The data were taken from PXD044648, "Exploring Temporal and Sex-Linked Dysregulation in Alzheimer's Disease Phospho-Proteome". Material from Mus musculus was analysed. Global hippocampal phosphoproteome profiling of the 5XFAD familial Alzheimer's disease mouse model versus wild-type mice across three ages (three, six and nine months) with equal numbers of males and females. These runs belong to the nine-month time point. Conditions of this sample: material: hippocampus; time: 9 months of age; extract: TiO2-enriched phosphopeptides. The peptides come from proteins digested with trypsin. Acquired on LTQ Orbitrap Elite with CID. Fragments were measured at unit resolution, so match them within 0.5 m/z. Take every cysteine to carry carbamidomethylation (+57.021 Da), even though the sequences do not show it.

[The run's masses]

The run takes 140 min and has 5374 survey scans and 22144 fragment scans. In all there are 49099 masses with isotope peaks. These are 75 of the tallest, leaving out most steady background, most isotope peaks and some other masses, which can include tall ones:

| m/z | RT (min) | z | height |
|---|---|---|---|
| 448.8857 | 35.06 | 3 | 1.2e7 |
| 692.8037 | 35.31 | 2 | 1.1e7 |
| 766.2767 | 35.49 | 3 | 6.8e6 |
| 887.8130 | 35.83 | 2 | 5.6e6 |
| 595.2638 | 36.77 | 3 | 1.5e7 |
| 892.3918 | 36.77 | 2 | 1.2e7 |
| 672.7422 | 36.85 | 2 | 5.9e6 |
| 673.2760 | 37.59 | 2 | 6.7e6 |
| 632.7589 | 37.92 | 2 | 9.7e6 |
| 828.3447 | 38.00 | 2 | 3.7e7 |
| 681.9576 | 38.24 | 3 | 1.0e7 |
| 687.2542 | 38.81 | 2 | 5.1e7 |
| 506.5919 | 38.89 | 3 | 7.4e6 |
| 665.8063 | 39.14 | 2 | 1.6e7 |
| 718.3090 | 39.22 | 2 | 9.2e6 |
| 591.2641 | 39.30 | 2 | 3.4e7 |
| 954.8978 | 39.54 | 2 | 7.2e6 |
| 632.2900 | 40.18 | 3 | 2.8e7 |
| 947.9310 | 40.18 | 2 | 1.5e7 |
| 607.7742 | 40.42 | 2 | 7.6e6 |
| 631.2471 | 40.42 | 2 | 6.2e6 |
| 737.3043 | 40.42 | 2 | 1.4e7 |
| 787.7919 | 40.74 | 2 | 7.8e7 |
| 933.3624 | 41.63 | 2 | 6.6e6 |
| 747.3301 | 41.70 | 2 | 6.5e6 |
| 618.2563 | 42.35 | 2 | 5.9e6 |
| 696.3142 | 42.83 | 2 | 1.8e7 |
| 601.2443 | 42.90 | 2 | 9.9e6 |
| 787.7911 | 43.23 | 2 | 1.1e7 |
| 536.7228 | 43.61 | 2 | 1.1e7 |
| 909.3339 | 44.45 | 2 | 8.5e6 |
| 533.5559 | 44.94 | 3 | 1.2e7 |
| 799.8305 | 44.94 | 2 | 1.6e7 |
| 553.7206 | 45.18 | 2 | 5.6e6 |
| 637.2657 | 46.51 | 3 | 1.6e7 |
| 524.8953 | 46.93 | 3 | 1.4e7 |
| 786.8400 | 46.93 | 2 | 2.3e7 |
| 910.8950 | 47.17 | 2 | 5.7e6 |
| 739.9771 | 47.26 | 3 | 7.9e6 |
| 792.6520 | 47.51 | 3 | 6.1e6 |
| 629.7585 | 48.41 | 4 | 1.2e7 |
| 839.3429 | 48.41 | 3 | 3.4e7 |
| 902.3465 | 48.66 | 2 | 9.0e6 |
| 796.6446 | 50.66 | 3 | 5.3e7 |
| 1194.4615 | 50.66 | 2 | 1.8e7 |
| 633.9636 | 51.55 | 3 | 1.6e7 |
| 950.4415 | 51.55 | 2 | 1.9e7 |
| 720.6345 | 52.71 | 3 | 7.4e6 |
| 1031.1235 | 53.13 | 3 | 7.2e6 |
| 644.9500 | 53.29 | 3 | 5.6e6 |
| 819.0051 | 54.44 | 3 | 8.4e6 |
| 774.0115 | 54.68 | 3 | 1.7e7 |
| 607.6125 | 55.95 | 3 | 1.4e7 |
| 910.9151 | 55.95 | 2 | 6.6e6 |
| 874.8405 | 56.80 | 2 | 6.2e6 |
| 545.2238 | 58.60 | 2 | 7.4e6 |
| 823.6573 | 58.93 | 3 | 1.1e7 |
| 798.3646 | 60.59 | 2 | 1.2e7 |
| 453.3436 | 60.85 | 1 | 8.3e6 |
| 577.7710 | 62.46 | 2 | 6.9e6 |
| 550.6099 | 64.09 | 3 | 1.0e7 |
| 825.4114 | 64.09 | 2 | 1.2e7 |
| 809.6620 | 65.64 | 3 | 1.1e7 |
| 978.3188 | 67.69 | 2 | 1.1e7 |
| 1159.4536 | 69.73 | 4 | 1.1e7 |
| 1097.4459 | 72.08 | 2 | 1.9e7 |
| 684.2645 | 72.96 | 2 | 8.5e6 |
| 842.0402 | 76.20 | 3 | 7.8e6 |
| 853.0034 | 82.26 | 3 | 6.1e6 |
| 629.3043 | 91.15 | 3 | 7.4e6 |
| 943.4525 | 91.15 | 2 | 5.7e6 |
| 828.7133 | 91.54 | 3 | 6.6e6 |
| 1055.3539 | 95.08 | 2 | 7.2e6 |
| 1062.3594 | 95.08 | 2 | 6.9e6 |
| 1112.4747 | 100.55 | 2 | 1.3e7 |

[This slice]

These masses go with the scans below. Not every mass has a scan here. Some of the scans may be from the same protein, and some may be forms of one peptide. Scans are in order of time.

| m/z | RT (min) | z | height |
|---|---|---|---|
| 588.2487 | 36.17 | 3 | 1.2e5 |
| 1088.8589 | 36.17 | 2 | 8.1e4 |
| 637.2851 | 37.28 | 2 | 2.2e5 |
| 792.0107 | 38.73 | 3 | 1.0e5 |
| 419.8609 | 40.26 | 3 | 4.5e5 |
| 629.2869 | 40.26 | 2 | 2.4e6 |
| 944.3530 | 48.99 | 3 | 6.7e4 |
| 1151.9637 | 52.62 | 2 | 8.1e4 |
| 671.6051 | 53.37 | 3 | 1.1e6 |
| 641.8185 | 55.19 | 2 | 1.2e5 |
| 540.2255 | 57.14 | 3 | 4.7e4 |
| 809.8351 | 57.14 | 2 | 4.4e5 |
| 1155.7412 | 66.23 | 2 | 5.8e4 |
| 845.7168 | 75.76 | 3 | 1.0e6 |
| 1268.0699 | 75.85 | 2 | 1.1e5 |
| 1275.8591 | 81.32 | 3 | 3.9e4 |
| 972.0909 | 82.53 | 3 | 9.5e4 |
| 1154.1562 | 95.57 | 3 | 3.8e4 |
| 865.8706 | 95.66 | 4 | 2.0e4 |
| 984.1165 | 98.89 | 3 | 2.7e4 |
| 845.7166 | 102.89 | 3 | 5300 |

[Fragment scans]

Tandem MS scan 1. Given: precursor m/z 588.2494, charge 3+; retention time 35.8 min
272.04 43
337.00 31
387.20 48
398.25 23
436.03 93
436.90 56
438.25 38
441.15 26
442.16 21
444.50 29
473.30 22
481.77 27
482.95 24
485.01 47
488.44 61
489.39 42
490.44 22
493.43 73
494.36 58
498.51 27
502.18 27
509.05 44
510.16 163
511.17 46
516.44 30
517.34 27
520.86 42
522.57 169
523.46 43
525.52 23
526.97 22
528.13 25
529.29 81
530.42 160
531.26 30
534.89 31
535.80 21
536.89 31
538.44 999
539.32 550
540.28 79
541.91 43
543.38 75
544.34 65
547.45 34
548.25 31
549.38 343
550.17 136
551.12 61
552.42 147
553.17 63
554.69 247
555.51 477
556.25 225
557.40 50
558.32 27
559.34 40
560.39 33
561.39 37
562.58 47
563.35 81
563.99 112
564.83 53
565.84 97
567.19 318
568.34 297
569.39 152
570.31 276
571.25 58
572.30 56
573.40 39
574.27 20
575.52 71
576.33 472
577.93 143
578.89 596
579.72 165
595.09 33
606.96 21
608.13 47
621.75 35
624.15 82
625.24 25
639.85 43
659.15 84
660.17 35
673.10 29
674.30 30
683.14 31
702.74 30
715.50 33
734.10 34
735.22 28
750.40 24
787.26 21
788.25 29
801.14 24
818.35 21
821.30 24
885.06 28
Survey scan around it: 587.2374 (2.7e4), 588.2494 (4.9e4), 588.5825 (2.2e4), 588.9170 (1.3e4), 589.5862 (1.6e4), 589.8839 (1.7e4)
Peak labels:
398.25 → y4
659.15 → y7 +SSS
555.51 → prec-H3PO4^3+
660.17 → y7 13C
Call: AHS(+79.97)PAEGASSESSSPGPK
How sure: high, 98%
Also possible: none

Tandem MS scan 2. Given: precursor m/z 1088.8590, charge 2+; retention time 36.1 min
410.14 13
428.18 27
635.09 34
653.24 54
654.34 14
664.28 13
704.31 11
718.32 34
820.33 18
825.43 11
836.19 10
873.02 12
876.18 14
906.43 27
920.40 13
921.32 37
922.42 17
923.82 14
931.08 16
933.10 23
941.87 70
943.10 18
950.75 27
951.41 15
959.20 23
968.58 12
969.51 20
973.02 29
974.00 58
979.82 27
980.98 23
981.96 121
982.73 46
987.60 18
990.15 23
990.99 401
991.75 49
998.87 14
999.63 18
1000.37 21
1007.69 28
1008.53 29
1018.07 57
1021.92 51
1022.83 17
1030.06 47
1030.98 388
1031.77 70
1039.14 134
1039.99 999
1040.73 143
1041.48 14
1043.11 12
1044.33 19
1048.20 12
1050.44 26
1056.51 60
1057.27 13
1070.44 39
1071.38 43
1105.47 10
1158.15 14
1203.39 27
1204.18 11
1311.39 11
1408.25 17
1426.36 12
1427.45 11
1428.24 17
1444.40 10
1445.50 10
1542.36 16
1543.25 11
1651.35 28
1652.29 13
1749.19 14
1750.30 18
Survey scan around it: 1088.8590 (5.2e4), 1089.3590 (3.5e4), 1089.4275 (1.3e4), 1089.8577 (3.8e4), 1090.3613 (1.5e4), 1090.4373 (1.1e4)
Peak labels:
635.09 → y5
906.43 → y8-H3PO4
1040.73 → b7-H2O
1444.40 → b11-H3PO4
1039.99 → prec-H3PO4^2+
1445.50 → b11-H3PO4 13C
Call: FYDEIY(+79.97)FDS(+79.97)DSEDEDK
How sure: very low, 25%
Also possible: FYDEIY(+79.97)FDSDS(+79.97)EDEDK - very low, 20%
The site of the modification is ambiguous.

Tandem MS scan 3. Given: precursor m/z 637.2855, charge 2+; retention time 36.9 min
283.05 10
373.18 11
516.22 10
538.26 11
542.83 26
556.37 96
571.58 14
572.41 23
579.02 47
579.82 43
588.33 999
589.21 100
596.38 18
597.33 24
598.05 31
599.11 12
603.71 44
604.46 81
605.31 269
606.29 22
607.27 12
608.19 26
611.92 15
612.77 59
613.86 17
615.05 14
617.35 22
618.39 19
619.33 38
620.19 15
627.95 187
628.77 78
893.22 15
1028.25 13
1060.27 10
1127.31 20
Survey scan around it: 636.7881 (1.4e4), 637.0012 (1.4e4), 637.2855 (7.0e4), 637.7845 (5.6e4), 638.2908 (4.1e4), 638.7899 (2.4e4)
Peak labels:
1127.31 → b11
283.05 → b3-H3PO4
588.33 → prec-H3PO4^2+
627.95 → prec-H2O^2+
Call: RGS(+79.97)ETM(+15.99)AGAAVK
How sure: medium, 75%
Also possible: RGSET(+79.97)M(+15.99)AGAAVK - very low, 10%
The site of the modification is ambiguous.

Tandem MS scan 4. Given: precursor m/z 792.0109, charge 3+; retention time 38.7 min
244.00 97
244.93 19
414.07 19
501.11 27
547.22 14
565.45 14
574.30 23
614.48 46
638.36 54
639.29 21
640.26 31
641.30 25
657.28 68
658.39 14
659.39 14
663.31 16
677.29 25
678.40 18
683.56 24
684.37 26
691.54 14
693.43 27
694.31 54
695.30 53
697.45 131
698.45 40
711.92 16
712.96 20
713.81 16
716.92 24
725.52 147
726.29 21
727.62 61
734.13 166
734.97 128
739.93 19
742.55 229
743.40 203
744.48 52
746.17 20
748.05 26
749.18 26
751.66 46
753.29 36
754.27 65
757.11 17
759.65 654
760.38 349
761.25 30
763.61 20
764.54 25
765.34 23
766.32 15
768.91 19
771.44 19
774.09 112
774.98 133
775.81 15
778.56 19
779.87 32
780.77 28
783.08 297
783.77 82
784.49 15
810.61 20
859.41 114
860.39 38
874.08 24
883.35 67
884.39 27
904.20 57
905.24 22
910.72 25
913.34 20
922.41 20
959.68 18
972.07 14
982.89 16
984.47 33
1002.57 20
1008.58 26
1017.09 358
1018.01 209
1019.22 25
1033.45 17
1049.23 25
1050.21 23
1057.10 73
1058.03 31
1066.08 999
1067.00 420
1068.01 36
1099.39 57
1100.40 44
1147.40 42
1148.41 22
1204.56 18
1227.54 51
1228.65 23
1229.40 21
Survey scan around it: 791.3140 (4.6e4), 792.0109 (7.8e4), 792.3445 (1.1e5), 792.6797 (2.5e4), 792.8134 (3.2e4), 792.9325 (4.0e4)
Peak labels:
244.00 → y2 +PK
657.28 → y7
883.35 → y9 +PE
1147.40 → y11 +PS(+79.97)
501.11 → b5
984.47 → b10
1099.39 → b11 +D
1227.54 → b12 +K
859.41 → b16^2+
1008.58 → b20^2+
1066.08 → b21^2+ +D
697.45 → b14-H3PO4^2+
1017.09 → b21-H3PO4^2+
759.65 → prec-H3PO4^3+
658.39 → y7 13C
884.39 → y9 13C
1100.40 → b11 13C
1148.41 → y11 13C
1228.65 → b12 13C
Call: GASREPGEEADKPS(+79.97)PEPGSGDPK
How sure: high, 99%
Also possible: none

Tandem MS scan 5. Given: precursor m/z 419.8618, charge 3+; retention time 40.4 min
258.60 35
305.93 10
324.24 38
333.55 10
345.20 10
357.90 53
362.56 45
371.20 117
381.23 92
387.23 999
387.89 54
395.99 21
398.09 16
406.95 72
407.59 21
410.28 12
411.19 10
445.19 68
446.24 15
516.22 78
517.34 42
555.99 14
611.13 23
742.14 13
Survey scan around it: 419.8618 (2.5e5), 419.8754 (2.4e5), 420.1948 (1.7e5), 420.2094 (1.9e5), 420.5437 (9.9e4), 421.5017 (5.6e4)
Peak labels:
445.19 → y5
516.22 → y6 +A
258.60 → y6^2+
324.24 → y7^2+ +M
381.23 → b3 +RGS(+79.97)
611.13 → b5 +ET
742.14 → b6 +M
406.95 → b7^2+ +A
371.20 → y4-NH3
362.56 → b6-H2O^2+
387.23 → prec-H3PO4^3+
446.24 → y5 13C
Call: RGS(+79.97)ETMAGAAVK
How sure: fairly high, 90%
Also possible: RGSET(+79.97)MAGAAVK - very low, 10%
The site of the modification is ambiguous.

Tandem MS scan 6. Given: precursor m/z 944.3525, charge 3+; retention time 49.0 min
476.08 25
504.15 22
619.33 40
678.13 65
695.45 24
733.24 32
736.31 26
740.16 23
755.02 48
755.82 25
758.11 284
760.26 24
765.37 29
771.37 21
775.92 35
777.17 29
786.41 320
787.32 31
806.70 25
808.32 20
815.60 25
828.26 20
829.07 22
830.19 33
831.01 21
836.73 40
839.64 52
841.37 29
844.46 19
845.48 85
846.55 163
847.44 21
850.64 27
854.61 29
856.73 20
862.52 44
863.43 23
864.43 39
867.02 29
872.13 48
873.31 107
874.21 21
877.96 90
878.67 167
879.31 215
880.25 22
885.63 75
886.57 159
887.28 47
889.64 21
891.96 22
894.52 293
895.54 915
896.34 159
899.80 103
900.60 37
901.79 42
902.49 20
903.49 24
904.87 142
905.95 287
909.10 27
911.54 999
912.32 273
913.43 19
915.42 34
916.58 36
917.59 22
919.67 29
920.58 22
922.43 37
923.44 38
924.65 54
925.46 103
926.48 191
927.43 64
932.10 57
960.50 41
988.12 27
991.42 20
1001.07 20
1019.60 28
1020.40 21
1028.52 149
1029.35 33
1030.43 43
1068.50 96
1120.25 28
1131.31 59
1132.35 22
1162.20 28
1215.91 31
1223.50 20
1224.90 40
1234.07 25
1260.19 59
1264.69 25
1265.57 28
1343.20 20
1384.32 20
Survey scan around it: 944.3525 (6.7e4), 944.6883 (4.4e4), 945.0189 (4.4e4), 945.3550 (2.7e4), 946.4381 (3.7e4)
Peak labels:
733.24 → y7
862.52 → y8 +E
991.42 → y9 +E
786.41 → y15^2+
879.31 → y17^2+ +GQ
1028.52 → y20^2+ +PDS
873.31 → b7
678.13 → b6-H3PO4
758.11 → y14^2+ or b6-H2O
911.54 → prec-H3PO4^3+
863.43 → y8 13C
874.21 → b7 13C
Call: NST(+79.97)PS(+79.97)EPDSGQGPPAEEEEGEEEAAK
How sure: very low, 35%
Also possible: NS(+79.97)T(+79.97)PSEPDSGQGPPAEEEEGEEEAAK - very low, 25%; NS(+79.97)TPS(+79.97)EPDSGQGPPAEEEEGEEEAAK - very low, 20%
The site of the modification is ambiguous.

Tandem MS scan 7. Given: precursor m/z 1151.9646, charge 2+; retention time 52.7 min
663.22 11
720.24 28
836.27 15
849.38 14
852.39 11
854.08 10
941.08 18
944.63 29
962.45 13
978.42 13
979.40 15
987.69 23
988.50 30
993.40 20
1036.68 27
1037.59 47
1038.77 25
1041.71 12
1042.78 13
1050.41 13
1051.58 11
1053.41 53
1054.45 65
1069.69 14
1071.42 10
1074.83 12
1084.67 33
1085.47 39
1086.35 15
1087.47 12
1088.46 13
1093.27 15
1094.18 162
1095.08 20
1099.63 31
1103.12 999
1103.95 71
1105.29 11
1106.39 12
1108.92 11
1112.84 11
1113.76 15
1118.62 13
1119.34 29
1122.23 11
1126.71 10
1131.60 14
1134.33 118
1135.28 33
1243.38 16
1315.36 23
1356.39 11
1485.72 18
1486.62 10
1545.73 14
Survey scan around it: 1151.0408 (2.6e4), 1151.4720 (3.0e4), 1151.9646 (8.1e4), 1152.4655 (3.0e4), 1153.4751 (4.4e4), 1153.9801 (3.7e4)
Peak labels:
720.24 → y7
1099.63 → y10 +HLE
1106.39 → b11-H3PO4
1485.72 → b14-H3PO4
1103.12 → prec-H3PO4^2+
1486.62 → b14-H3PO4 13C
Call: MVSSEGS(+79.97)TESEHLEGMEAGQK
How sure: low, 50%
Also possible: MVSS(+79.97)EGSTESEHLEGMEAGQK - very low, 30%
The site of the modification is ambiguous.

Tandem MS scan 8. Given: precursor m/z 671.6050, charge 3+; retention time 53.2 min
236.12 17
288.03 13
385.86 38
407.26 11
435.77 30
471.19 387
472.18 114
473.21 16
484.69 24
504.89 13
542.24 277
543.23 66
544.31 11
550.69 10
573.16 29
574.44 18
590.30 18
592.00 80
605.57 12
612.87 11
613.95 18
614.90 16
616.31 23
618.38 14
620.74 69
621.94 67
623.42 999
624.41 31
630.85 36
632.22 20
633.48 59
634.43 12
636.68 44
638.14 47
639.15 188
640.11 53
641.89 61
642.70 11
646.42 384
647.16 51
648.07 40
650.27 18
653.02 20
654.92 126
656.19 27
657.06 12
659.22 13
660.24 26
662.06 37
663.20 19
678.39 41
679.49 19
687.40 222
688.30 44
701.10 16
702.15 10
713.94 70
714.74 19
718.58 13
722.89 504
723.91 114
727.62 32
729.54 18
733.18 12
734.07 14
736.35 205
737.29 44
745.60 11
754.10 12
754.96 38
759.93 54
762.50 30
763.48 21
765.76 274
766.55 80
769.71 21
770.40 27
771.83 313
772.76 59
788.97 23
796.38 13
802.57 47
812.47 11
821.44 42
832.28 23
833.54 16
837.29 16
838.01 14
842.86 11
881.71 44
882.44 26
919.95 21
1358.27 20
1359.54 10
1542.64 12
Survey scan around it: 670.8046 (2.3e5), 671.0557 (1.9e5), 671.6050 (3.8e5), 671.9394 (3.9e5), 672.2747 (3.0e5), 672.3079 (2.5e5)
Peak labels:
471.19 → y4
542.24 → y5 +A
770.40 → y7 +DI
385.86 → y7^2+
754.96 → y13^2+
832.28 → b7
1358.27 → b11
736.35 → b12^2+ +I
771.83 → b13^2+ +A
919.95 → b16^2+ +PAQ
762.50 → y14-H3PO4^2+
573.16 → b10-H3PO4^2+
630.85 → b11-H3PO4^2+
687.40 → b12-H3PO4^2+
722.89 → b13-H3PO4^2+
639.15 → prec-H3PO4^3+
472.18 → y4 13C
543.23 → y5 13C
Call: HS(+79.97)SLPTES(+79.97)DEDIAPAQR
How sure: low, 55%
Also possible: HSS(+79.97)LPTES(+79.97)DEDIAPAQR - low, 40%
The site of the modification is ambiguous.

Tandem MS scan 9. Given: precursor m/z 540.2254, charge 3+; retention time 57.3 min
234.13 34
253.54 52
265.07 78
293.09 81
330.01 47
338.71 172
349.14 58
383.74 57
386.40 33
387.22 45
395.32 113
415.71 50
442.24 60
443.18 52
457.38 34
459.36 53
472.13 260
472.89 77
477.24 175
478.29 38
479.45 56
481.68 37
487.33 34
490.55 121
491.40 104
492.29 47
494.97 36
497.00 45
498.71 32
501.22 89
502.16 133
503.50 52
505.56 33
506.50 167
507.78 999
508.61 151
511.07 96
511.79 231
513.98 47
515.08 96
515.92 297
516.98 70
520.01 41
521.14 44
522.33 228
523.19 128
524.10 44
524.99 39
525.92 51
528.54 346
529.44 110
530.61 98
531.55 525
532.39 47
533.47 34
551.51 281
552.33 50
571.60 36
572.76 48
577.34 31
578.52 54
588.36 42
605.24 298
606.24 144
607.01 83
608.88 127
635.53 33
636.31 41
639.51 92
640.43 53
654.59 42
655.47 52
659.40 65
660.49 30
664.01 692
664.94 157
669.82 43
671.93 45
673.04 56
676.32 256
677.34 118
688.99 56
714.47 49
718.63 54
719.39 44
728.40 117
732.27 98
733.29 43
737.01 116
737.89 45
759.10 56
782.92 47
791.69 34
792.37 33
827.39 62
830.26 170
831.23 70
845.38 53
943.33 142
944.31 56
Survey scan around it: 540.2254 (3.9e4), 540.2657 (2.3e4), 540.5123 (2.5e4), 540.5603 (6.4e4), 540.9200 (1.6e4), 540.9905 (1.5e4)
Peak labels:
234.13 → y2 +SK
349.14 → y3 +D
477.24 → y4 +Q
605.24 → y5 +Q
676.32 → y6 +A
338.71 → y6^2+
395.32 → y7^2+ +L
515.08 → b4
830.26 → b7 +DEA
943.33 → b8 +L
472.13 → b8^2+
737.01 → b13^2+
732.27 → b7-H3PO4
845.38 → b8-H3PO4
478.29 → y4 13C
606.24 → y5 13C
677.34 → y6 13C
733.29 → b7-H3PO4 13C
831.23 → b7 13C
944.31 → b8 13C
Call: AFS(+79.97)EDEALAQQDSK
How sure: high, 99%
Also possible: none

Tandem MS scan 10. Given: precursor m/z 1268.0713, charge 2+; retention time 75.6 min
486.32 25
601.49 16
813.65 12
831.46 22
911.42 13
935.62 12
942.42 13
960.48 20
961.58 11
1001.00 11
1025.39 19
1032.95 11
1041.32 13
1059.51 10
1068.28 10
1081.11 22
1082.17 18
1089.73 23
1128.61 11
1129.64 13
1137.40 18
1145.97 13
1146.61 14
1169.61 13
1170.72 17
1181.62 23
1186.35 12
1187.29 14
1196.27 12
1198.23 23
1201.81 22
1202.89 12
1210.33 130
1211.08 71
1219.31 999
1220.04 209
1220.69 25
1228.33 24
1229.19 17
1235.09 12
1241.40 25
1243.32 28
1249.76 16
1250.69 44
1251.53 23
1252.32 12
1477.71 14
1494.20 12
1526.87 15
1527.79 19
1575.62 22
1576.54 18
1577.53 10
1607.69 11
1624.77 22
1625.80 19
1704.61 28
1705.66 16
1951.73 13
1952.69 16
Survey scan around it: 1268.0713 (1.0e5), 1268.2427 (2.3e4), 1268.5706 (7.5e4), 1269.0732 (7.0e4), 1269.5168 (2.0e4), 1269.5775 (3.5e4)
Peak labels:
486.32 → y4
831.46 → y7 +TED
960.48 → y8 +E
1624.77 → y13
1181.62 → b10
1575.62 → b13 +S(+79.97)QV
1704.61 → b14 +E
1526.87 → y13-H3PO4
1250.69 → b11-H3PO4
1477.71 → b13-H3PO4
1951.73 → b17-H3PO4
1089.73 → b19-H3PO4^2+
1219.31 → prec-H3PO4^2+
961.58 → y8 13C
1251.53 → b11-H3PO4 13C
1576.54 → b13 13C
1625.80 → y13 13C
1705.66 → b14 13C
1952.69 → b17-H3PO4 13C
Call: GSYMEVEDNRS(+79.97)QVETEDLILK
How sure: high, 99%
Also possible: none

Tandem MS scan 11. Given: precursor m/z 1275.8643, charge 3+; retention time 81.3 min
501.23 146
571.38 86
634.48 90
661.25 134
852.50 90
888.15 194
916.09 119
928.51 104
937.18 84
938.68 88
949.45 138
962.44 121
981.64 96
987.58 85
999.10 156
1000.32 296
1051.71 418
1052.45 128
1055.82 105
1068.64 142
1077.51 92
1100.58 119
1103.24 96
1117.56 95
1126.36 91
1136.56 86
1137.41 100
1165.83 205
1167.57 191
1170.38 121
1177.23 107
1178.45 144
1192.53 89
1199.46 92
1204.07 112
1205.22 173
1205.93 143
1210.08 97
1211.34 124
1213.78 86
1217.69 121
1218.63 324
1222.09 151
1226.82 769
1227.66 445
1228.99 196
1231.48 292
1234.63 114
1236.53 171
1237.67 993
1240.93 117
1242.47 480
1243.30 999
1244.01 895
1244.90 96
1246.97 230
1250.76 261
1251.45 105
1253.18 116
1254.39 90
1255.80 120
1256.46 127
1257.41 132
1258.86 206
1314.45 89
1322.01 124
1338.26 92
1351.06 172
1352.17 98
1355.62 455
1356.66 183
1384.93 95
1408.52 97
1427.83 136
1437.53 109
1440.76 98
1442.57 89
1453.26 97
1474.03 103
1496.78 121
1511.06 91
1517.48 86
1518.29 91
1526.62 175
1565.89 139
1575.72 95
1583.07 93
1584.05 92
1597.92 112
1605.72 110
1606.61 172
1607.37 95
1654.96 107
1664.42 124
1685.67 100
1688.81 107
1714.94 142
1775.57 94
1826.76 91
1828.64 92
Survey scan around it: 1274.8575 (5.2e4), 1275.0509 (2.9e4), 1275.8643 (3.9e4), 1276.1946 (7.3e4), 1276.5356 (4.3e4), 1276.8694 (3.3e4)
Peak labels:
661.25 → y5
1167.57 → y9
1355.62 → y11 +ST
916.09 → y16^2+
1068.64 → y19^2+ +YAA
1218.63 → y22^2+ +GEN
1606.61 → y28^2+
1117.56 → b10
1526.62 → b28^2+
501.23 → y4 or b5
1243.30 → prec-H3PO4^3+
1356.66 → y11 13C
Call: GAEQDNPNQYSWGENYAASSGLMSTS(+79.97)PELCPTQR
How sure: fairly high, 85%
Also possible: none

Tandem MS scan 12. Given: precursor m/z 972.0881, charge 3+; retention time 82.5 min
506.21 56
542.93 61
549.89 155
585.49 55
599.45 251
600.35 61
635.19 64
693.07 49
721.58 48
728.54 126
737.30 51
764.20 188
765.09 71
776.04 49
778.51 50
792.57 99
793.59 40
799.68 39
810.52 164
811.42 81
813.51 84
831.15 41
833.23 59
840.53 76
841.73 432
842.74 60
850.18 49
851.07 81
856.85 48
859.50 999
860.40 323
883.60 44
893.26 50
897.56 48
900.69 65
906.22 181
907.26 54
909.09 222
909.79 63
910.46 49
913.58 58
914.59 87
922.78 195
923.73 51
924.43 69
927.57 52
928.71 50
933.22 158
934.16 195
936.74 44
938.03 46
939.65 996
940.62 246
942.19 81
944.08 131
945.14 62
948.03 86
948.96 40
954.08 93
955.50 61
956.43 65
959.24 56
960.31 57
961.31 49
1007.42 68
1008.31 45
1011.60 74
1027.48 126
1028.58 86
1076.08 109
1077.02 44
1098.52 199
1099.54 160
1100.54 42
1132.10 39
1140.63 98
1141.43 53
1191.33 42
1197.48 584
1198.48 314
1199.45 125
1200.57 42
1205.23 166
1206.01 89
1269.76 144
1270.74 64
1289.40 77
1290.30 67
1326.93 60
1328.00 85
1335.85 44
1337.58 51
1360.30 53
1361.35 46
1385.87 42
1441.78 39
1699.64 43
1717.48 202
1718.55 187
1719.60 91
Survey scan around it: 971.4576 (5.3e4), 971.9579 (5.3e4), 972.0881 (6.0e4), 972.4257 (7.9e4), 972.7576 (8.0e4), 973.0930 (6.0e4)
Peak labels:
506.21 → y4
635.19 → y5 +E
764.20 → y6 +E
893.26 → y7 +E
1007.42 → y8 +N
1289.40 → y10 +S(+79.97)D
1360.30 → y11 +A
737.30 → y12^2+ +L
1717.48 → y14 +PF
859.50 → y14^2+
909.09 → y15^2+ +V
956.43 → b8
1027.48 → b9 +A
1098.52 → b10 +A
549.89 → b10^2+
1197.48 → b11 +V
1441.78 → b13 +PF
721.58 → b13^2+
813.51 → b15^2+ +LA
1011.60 → b18^2+ +S(+79.97)DN
1076.08 → b19^2+ +E
1140.63 → b20^2+ +E
1205.23 → b21^2+ +E
1269.76 → b22^2+ +E
1191.33 → y10-H3PO4
1335.85 → b24-H3PO4^2+
599.45 → b11^2+ or b5
810.52 → y14-H3PO4^2+ or y13^2+
939.65 → prec-H3PO4^3+
765.09 → y6 13C
1008.31 → y8 13C
1028.58 → b9 13C
1099.54 → b10 13C
1198.48 → b11 13C
1290.30 → y10 13C
1361.35 → y11 13C
1718.55 → y14 13C
Call: IRAEEEDLAAVPFLAS(+79.97)DNEEEEDDK
How sure: high, 99%
Also possible: none

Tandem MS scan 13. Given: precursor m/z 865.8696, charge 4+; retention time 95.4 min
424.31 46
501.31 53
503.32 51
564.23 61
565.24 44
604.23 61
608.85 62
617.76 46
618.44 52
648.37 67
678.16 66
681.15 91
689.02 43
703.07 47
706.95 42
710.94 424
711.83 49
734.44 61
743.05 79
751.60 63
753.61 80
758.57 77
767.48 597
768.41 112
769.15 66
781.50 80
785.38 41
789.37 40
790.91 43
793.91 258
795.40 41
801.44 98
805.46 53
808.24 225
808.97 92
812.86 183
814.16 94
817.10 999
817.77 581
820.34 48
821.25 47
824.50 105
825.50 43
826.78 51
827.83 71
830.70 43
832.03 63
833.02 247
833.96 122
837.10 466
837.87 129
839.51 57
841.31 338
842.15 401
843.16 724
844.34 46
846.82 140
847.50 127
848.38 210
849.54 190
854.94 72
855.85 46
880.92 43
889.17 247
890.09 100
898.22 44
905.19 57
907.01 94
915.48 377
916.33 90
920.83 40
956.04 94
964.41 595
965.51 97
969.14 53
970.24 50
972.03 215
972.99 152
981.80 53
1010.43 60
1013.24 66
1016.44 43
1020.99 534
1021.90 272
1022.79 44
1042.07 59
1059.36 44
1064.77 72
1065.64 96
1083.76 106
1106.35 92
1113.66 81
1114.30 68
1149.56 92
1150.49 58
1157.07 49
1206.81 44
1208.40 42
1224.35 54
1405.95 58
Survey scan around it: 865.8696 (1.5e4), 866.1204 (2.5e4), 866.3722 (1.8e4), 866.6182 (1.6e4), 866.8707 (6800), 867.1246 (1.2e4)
Peak labels:
501.31 → y4
1208.40 → y9
964.41 → y15^2+
1020.99 → y16^2+ +I
681.15 → y16^3+
1149.56 → y18^2+ +AW
424.31 → b4
820.34 → b8
710.94 → b13^2+
767.48 → b14^2+ +I
824.50 → b15^2+ +N
889.17 → b16^2+ +E
793.91 → y13-H3PO4^2+
915.48 → y15-H3PO4^2+
972.03 → y16-H3PO4^2+
503.32 → b5-H2O
841.31 → prec-H3PO4^4+
Call: KVPVPEGLDLDAWINEPPS(+79.97)DS(+79.97)ES(+79.97)EDEKPK
How sure: fairly high, 90%
Also possible: none

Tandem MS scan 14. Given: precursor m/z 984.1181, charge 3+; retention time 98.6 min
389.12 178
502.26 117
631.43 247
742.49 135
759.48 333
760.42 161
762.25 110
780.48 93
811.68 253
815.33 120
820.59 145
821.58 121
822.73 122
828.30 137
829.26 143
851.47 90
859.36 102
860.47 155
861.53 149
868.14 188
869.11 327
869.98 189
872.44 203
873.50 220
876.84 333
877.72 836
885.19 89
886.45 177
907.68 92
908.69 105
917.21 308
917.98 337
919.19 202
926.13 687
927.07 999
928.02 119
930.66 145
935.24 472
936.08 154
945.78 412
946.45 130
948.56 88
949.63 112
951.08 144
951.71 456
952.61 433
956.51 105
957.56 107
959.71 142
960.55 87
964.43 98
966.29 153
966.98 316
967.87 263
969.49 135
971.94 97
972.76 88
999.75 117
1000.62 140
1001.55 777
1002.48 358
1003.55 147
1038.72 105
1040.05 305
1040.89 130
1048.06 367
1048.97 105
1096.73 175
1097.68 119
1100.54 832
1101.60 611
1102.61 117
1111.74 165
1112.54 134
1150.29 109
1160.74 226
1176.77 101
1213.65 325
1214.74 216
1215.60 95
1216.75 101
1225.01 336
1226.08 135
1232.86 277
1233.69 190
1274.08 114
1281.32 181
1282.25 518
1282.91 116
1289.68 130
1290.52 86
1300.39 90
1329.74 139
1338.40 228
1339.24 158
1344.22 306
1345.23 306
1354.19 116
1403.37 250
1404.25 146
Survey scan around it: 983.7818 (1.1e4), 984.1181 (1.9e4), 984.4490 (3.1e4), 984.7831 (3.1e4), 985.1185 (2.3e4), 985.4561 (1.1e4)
Peak labels:
389.12 → y3 +LEK
502.26 → y4 +L
631.43 → y5 +E
759.48 → y6 +Q
872.44 → y7 +L
1001.55 → y8 +E
1100.54 → y9 +V
1213.65 → y10 +I
869.11 → b15^2+
926.13 → b16^2+ +I
1040.05 → b18^2+ +VE
1096.73 → b19^2+ +L
1160.74 → b20^2+ +Q
1225.01 → b21^2+ +E
1338.40 → b23^2+ +LL
820.59 → b15-H3PO4^2+
876.84 → b16-H3PO4^2+
1111.74 → b20-H3PO4^2+
951.71 → prec-H3PO4^3+
760.42 → y6 13C
1002.48 → y8 13C
1101.60 → y9 13C
1214.74 → y10 13C
Call: RLS(+79.97)NGS(+79.97)IDSTDDTSQIVELQELLEK
How sure: very low, 25%
Also possible: RLSNGS(+79.97)IDS(+79.97)TDDTSQIVELQELLEK - very low, 15%; RLS(+79.97)NGSIDS(+79.97)TDDTSQIVELQELLEK - very low, 15%; RLSNGS(+79.97)IDSTDDTS(+79.97)QIVELQELLEK - very low, 5%
The site of the modification is ambiguous.

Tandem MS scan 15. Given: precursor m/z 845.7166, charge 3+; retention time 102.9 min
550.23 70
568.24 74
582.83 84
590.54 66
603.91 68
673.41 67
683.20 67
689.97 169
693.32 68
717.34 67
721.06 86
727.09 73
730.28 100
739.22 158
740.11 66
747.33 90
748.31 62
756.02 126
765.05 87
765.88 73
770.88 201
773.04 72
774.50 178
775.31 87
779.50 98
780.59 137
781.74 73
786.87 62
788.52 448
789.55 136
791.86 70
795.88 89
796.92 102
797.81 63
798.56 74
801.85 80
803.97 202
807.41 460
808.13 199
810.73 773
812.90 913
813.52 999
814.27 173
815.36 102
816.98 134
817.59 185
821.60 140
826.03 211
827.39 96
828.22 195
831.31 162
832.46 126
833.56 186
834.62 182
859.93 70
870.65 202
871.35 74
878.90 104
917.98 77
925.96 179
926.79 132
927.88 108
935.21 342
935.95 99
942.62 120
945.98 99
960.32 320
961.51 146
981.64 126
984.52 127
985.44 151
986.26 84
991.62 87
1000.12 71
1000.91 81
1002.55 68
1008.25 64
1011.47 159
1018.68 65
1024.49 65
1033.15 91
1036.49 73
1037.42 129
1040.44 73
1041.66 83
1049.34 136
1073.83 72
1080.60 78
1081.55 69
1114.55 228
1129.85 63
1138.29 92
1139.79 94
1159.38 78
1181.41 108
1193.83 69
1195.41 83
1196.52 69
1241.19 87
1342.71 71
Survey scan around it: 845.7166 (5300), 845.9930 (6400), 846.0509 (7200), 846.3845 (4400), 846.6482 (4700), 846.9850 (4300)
Same neutral mass as scan 10, at another charge, but 27 min later. Recurring here: that scan's b10, y7 and y8.
Peak labels:
831.31 → y7
960.32 → y8 +E
756.02 → y12^2+
870.65 → y14^2+ +DN
935.21 → y15^2+ +E
984.52 → y16^2+ +V
1049.34 → y17^2+ +E
1114.55 → y18^2+ +M
568.24 → b5
1181.41 → b10
788.52 → b13^2+ +S(+79.97)QV
1000.12 → y17-H3PO4^2+
550.23 → b5-H2O
689.97 → b12-H3PO4^2+
1033.15 → b18-H3PO4^2+
803.97 → b14-H3PO4^2+ or y13-H2O^2+
961.51 → y8 13C
Call: GSYMEVEDNRS(+79.97)QVETEDLILK
How sure: fairly high, 95%
Also possible: none

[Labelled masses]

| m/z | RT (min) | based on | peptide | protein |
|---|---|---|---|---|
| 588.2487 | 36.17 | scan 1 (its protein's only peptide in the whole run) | AHS(+79.97)PAEGASSESSSPGPK | Flcn (rests on one peptide) |
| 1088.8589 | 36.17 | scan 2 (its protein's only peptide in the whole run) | FYDEIY(+79.97)FDS(+79.97)DSEDEDK (only a guess) | Eapp, if the peptide is right (rests on one peptide) |
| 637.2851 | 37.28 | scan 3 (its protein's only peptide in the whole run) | RGS(+79.97)ETM(+15.99)AGAAVK (site uncertain) | Naxe (rests on one peptide) |
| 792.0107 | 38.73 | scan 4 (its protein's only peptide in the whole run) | GASREPGEEADKPS(+79.97)PEPGSGDPK | Ogfrl1 (rests on one peptide) |
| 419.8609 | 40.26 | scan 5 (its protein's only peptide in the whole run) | RGS(+79.97)ETMAGAAVK (site uncertain) | Naxe (rests on one peptide) |
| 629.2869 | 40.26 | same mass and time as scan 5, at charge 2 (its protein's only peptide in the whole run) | RGS(+79.97)ETMAGAAVK (site uncertain) | Naxe (rests on one peptide) |
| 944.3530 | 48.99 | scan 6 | NST(+79.97)PS(+79.97)EPDSGQGPPAEEEEGEEEAAK (site uncertain) | Hdgf |
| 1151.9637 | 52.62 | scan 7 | MVSSEGS(+79.97)TESEHLEGMEAGQK (site uncertain) | Ppfia2 |
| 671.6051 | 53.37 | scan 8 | HS(+79.97)SLPTES(+79.97)DEDIAPAQR (site uncertain) | Ap3d1 |
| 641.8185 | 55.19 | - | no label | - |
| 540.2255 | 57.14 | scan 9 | AFS(+79.97)EDEALAQQDSK | Arhgap39 |
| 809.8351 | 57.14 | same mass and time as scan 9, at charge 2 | AFS(+79.97)EDEALAQQDSK | Arhgap39 |
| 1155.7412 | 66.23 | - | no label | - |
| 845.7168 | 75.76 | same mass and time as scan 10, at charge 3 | GSYMEVEDNRS(+79.97)QVETEDLILK | Aqp4 |
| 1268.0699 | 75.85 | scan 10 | GSYMEVEDNRS(+79.97)QVETEDLILK | Aqp4 |
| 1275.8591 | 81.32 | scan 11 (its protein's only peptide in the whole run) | GAEQDNPNQYSWGENYAASSGLMSTS(+79.97)PELCPTQR | Pank4 (rests on one peptide) |
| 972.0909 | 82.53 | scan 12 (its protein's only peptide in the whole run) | IRAEEEDLAAVPFLAS(+79.97)DNEEEEDDK | Herc2 (rests on one peptide) |
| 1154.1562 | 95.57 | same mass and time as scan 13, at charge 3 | KVPVPEGLDLDAWINEPPS(+79.97)DS(+79.97)ES(+79.97)EDEKPK | Ap3d1 |
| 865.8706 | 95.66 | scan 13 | KVPVPEGLDLDAWINEPPS(+79.97)DS(+79.97)ES(+79.97)EDEKPK | Ap3d1 |
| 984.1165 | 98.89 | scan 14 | RLS(+79.97)NGS(+79.97)IDSTDDTSQIVELQELLEK (only a guess) | Ppfia2, if the peptide is right |
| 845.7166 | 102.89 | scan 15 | GSYMEVEDNRS(+79.97)QVETEDLILK | Aqp4 |

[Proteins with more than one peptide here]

- Scans 8 and 13: 2 peptides of AP-3 complex subunit delta-1 (Ap3d1, O54774). These scans cover residues 614-642 and 753-769 of its 1199 residues.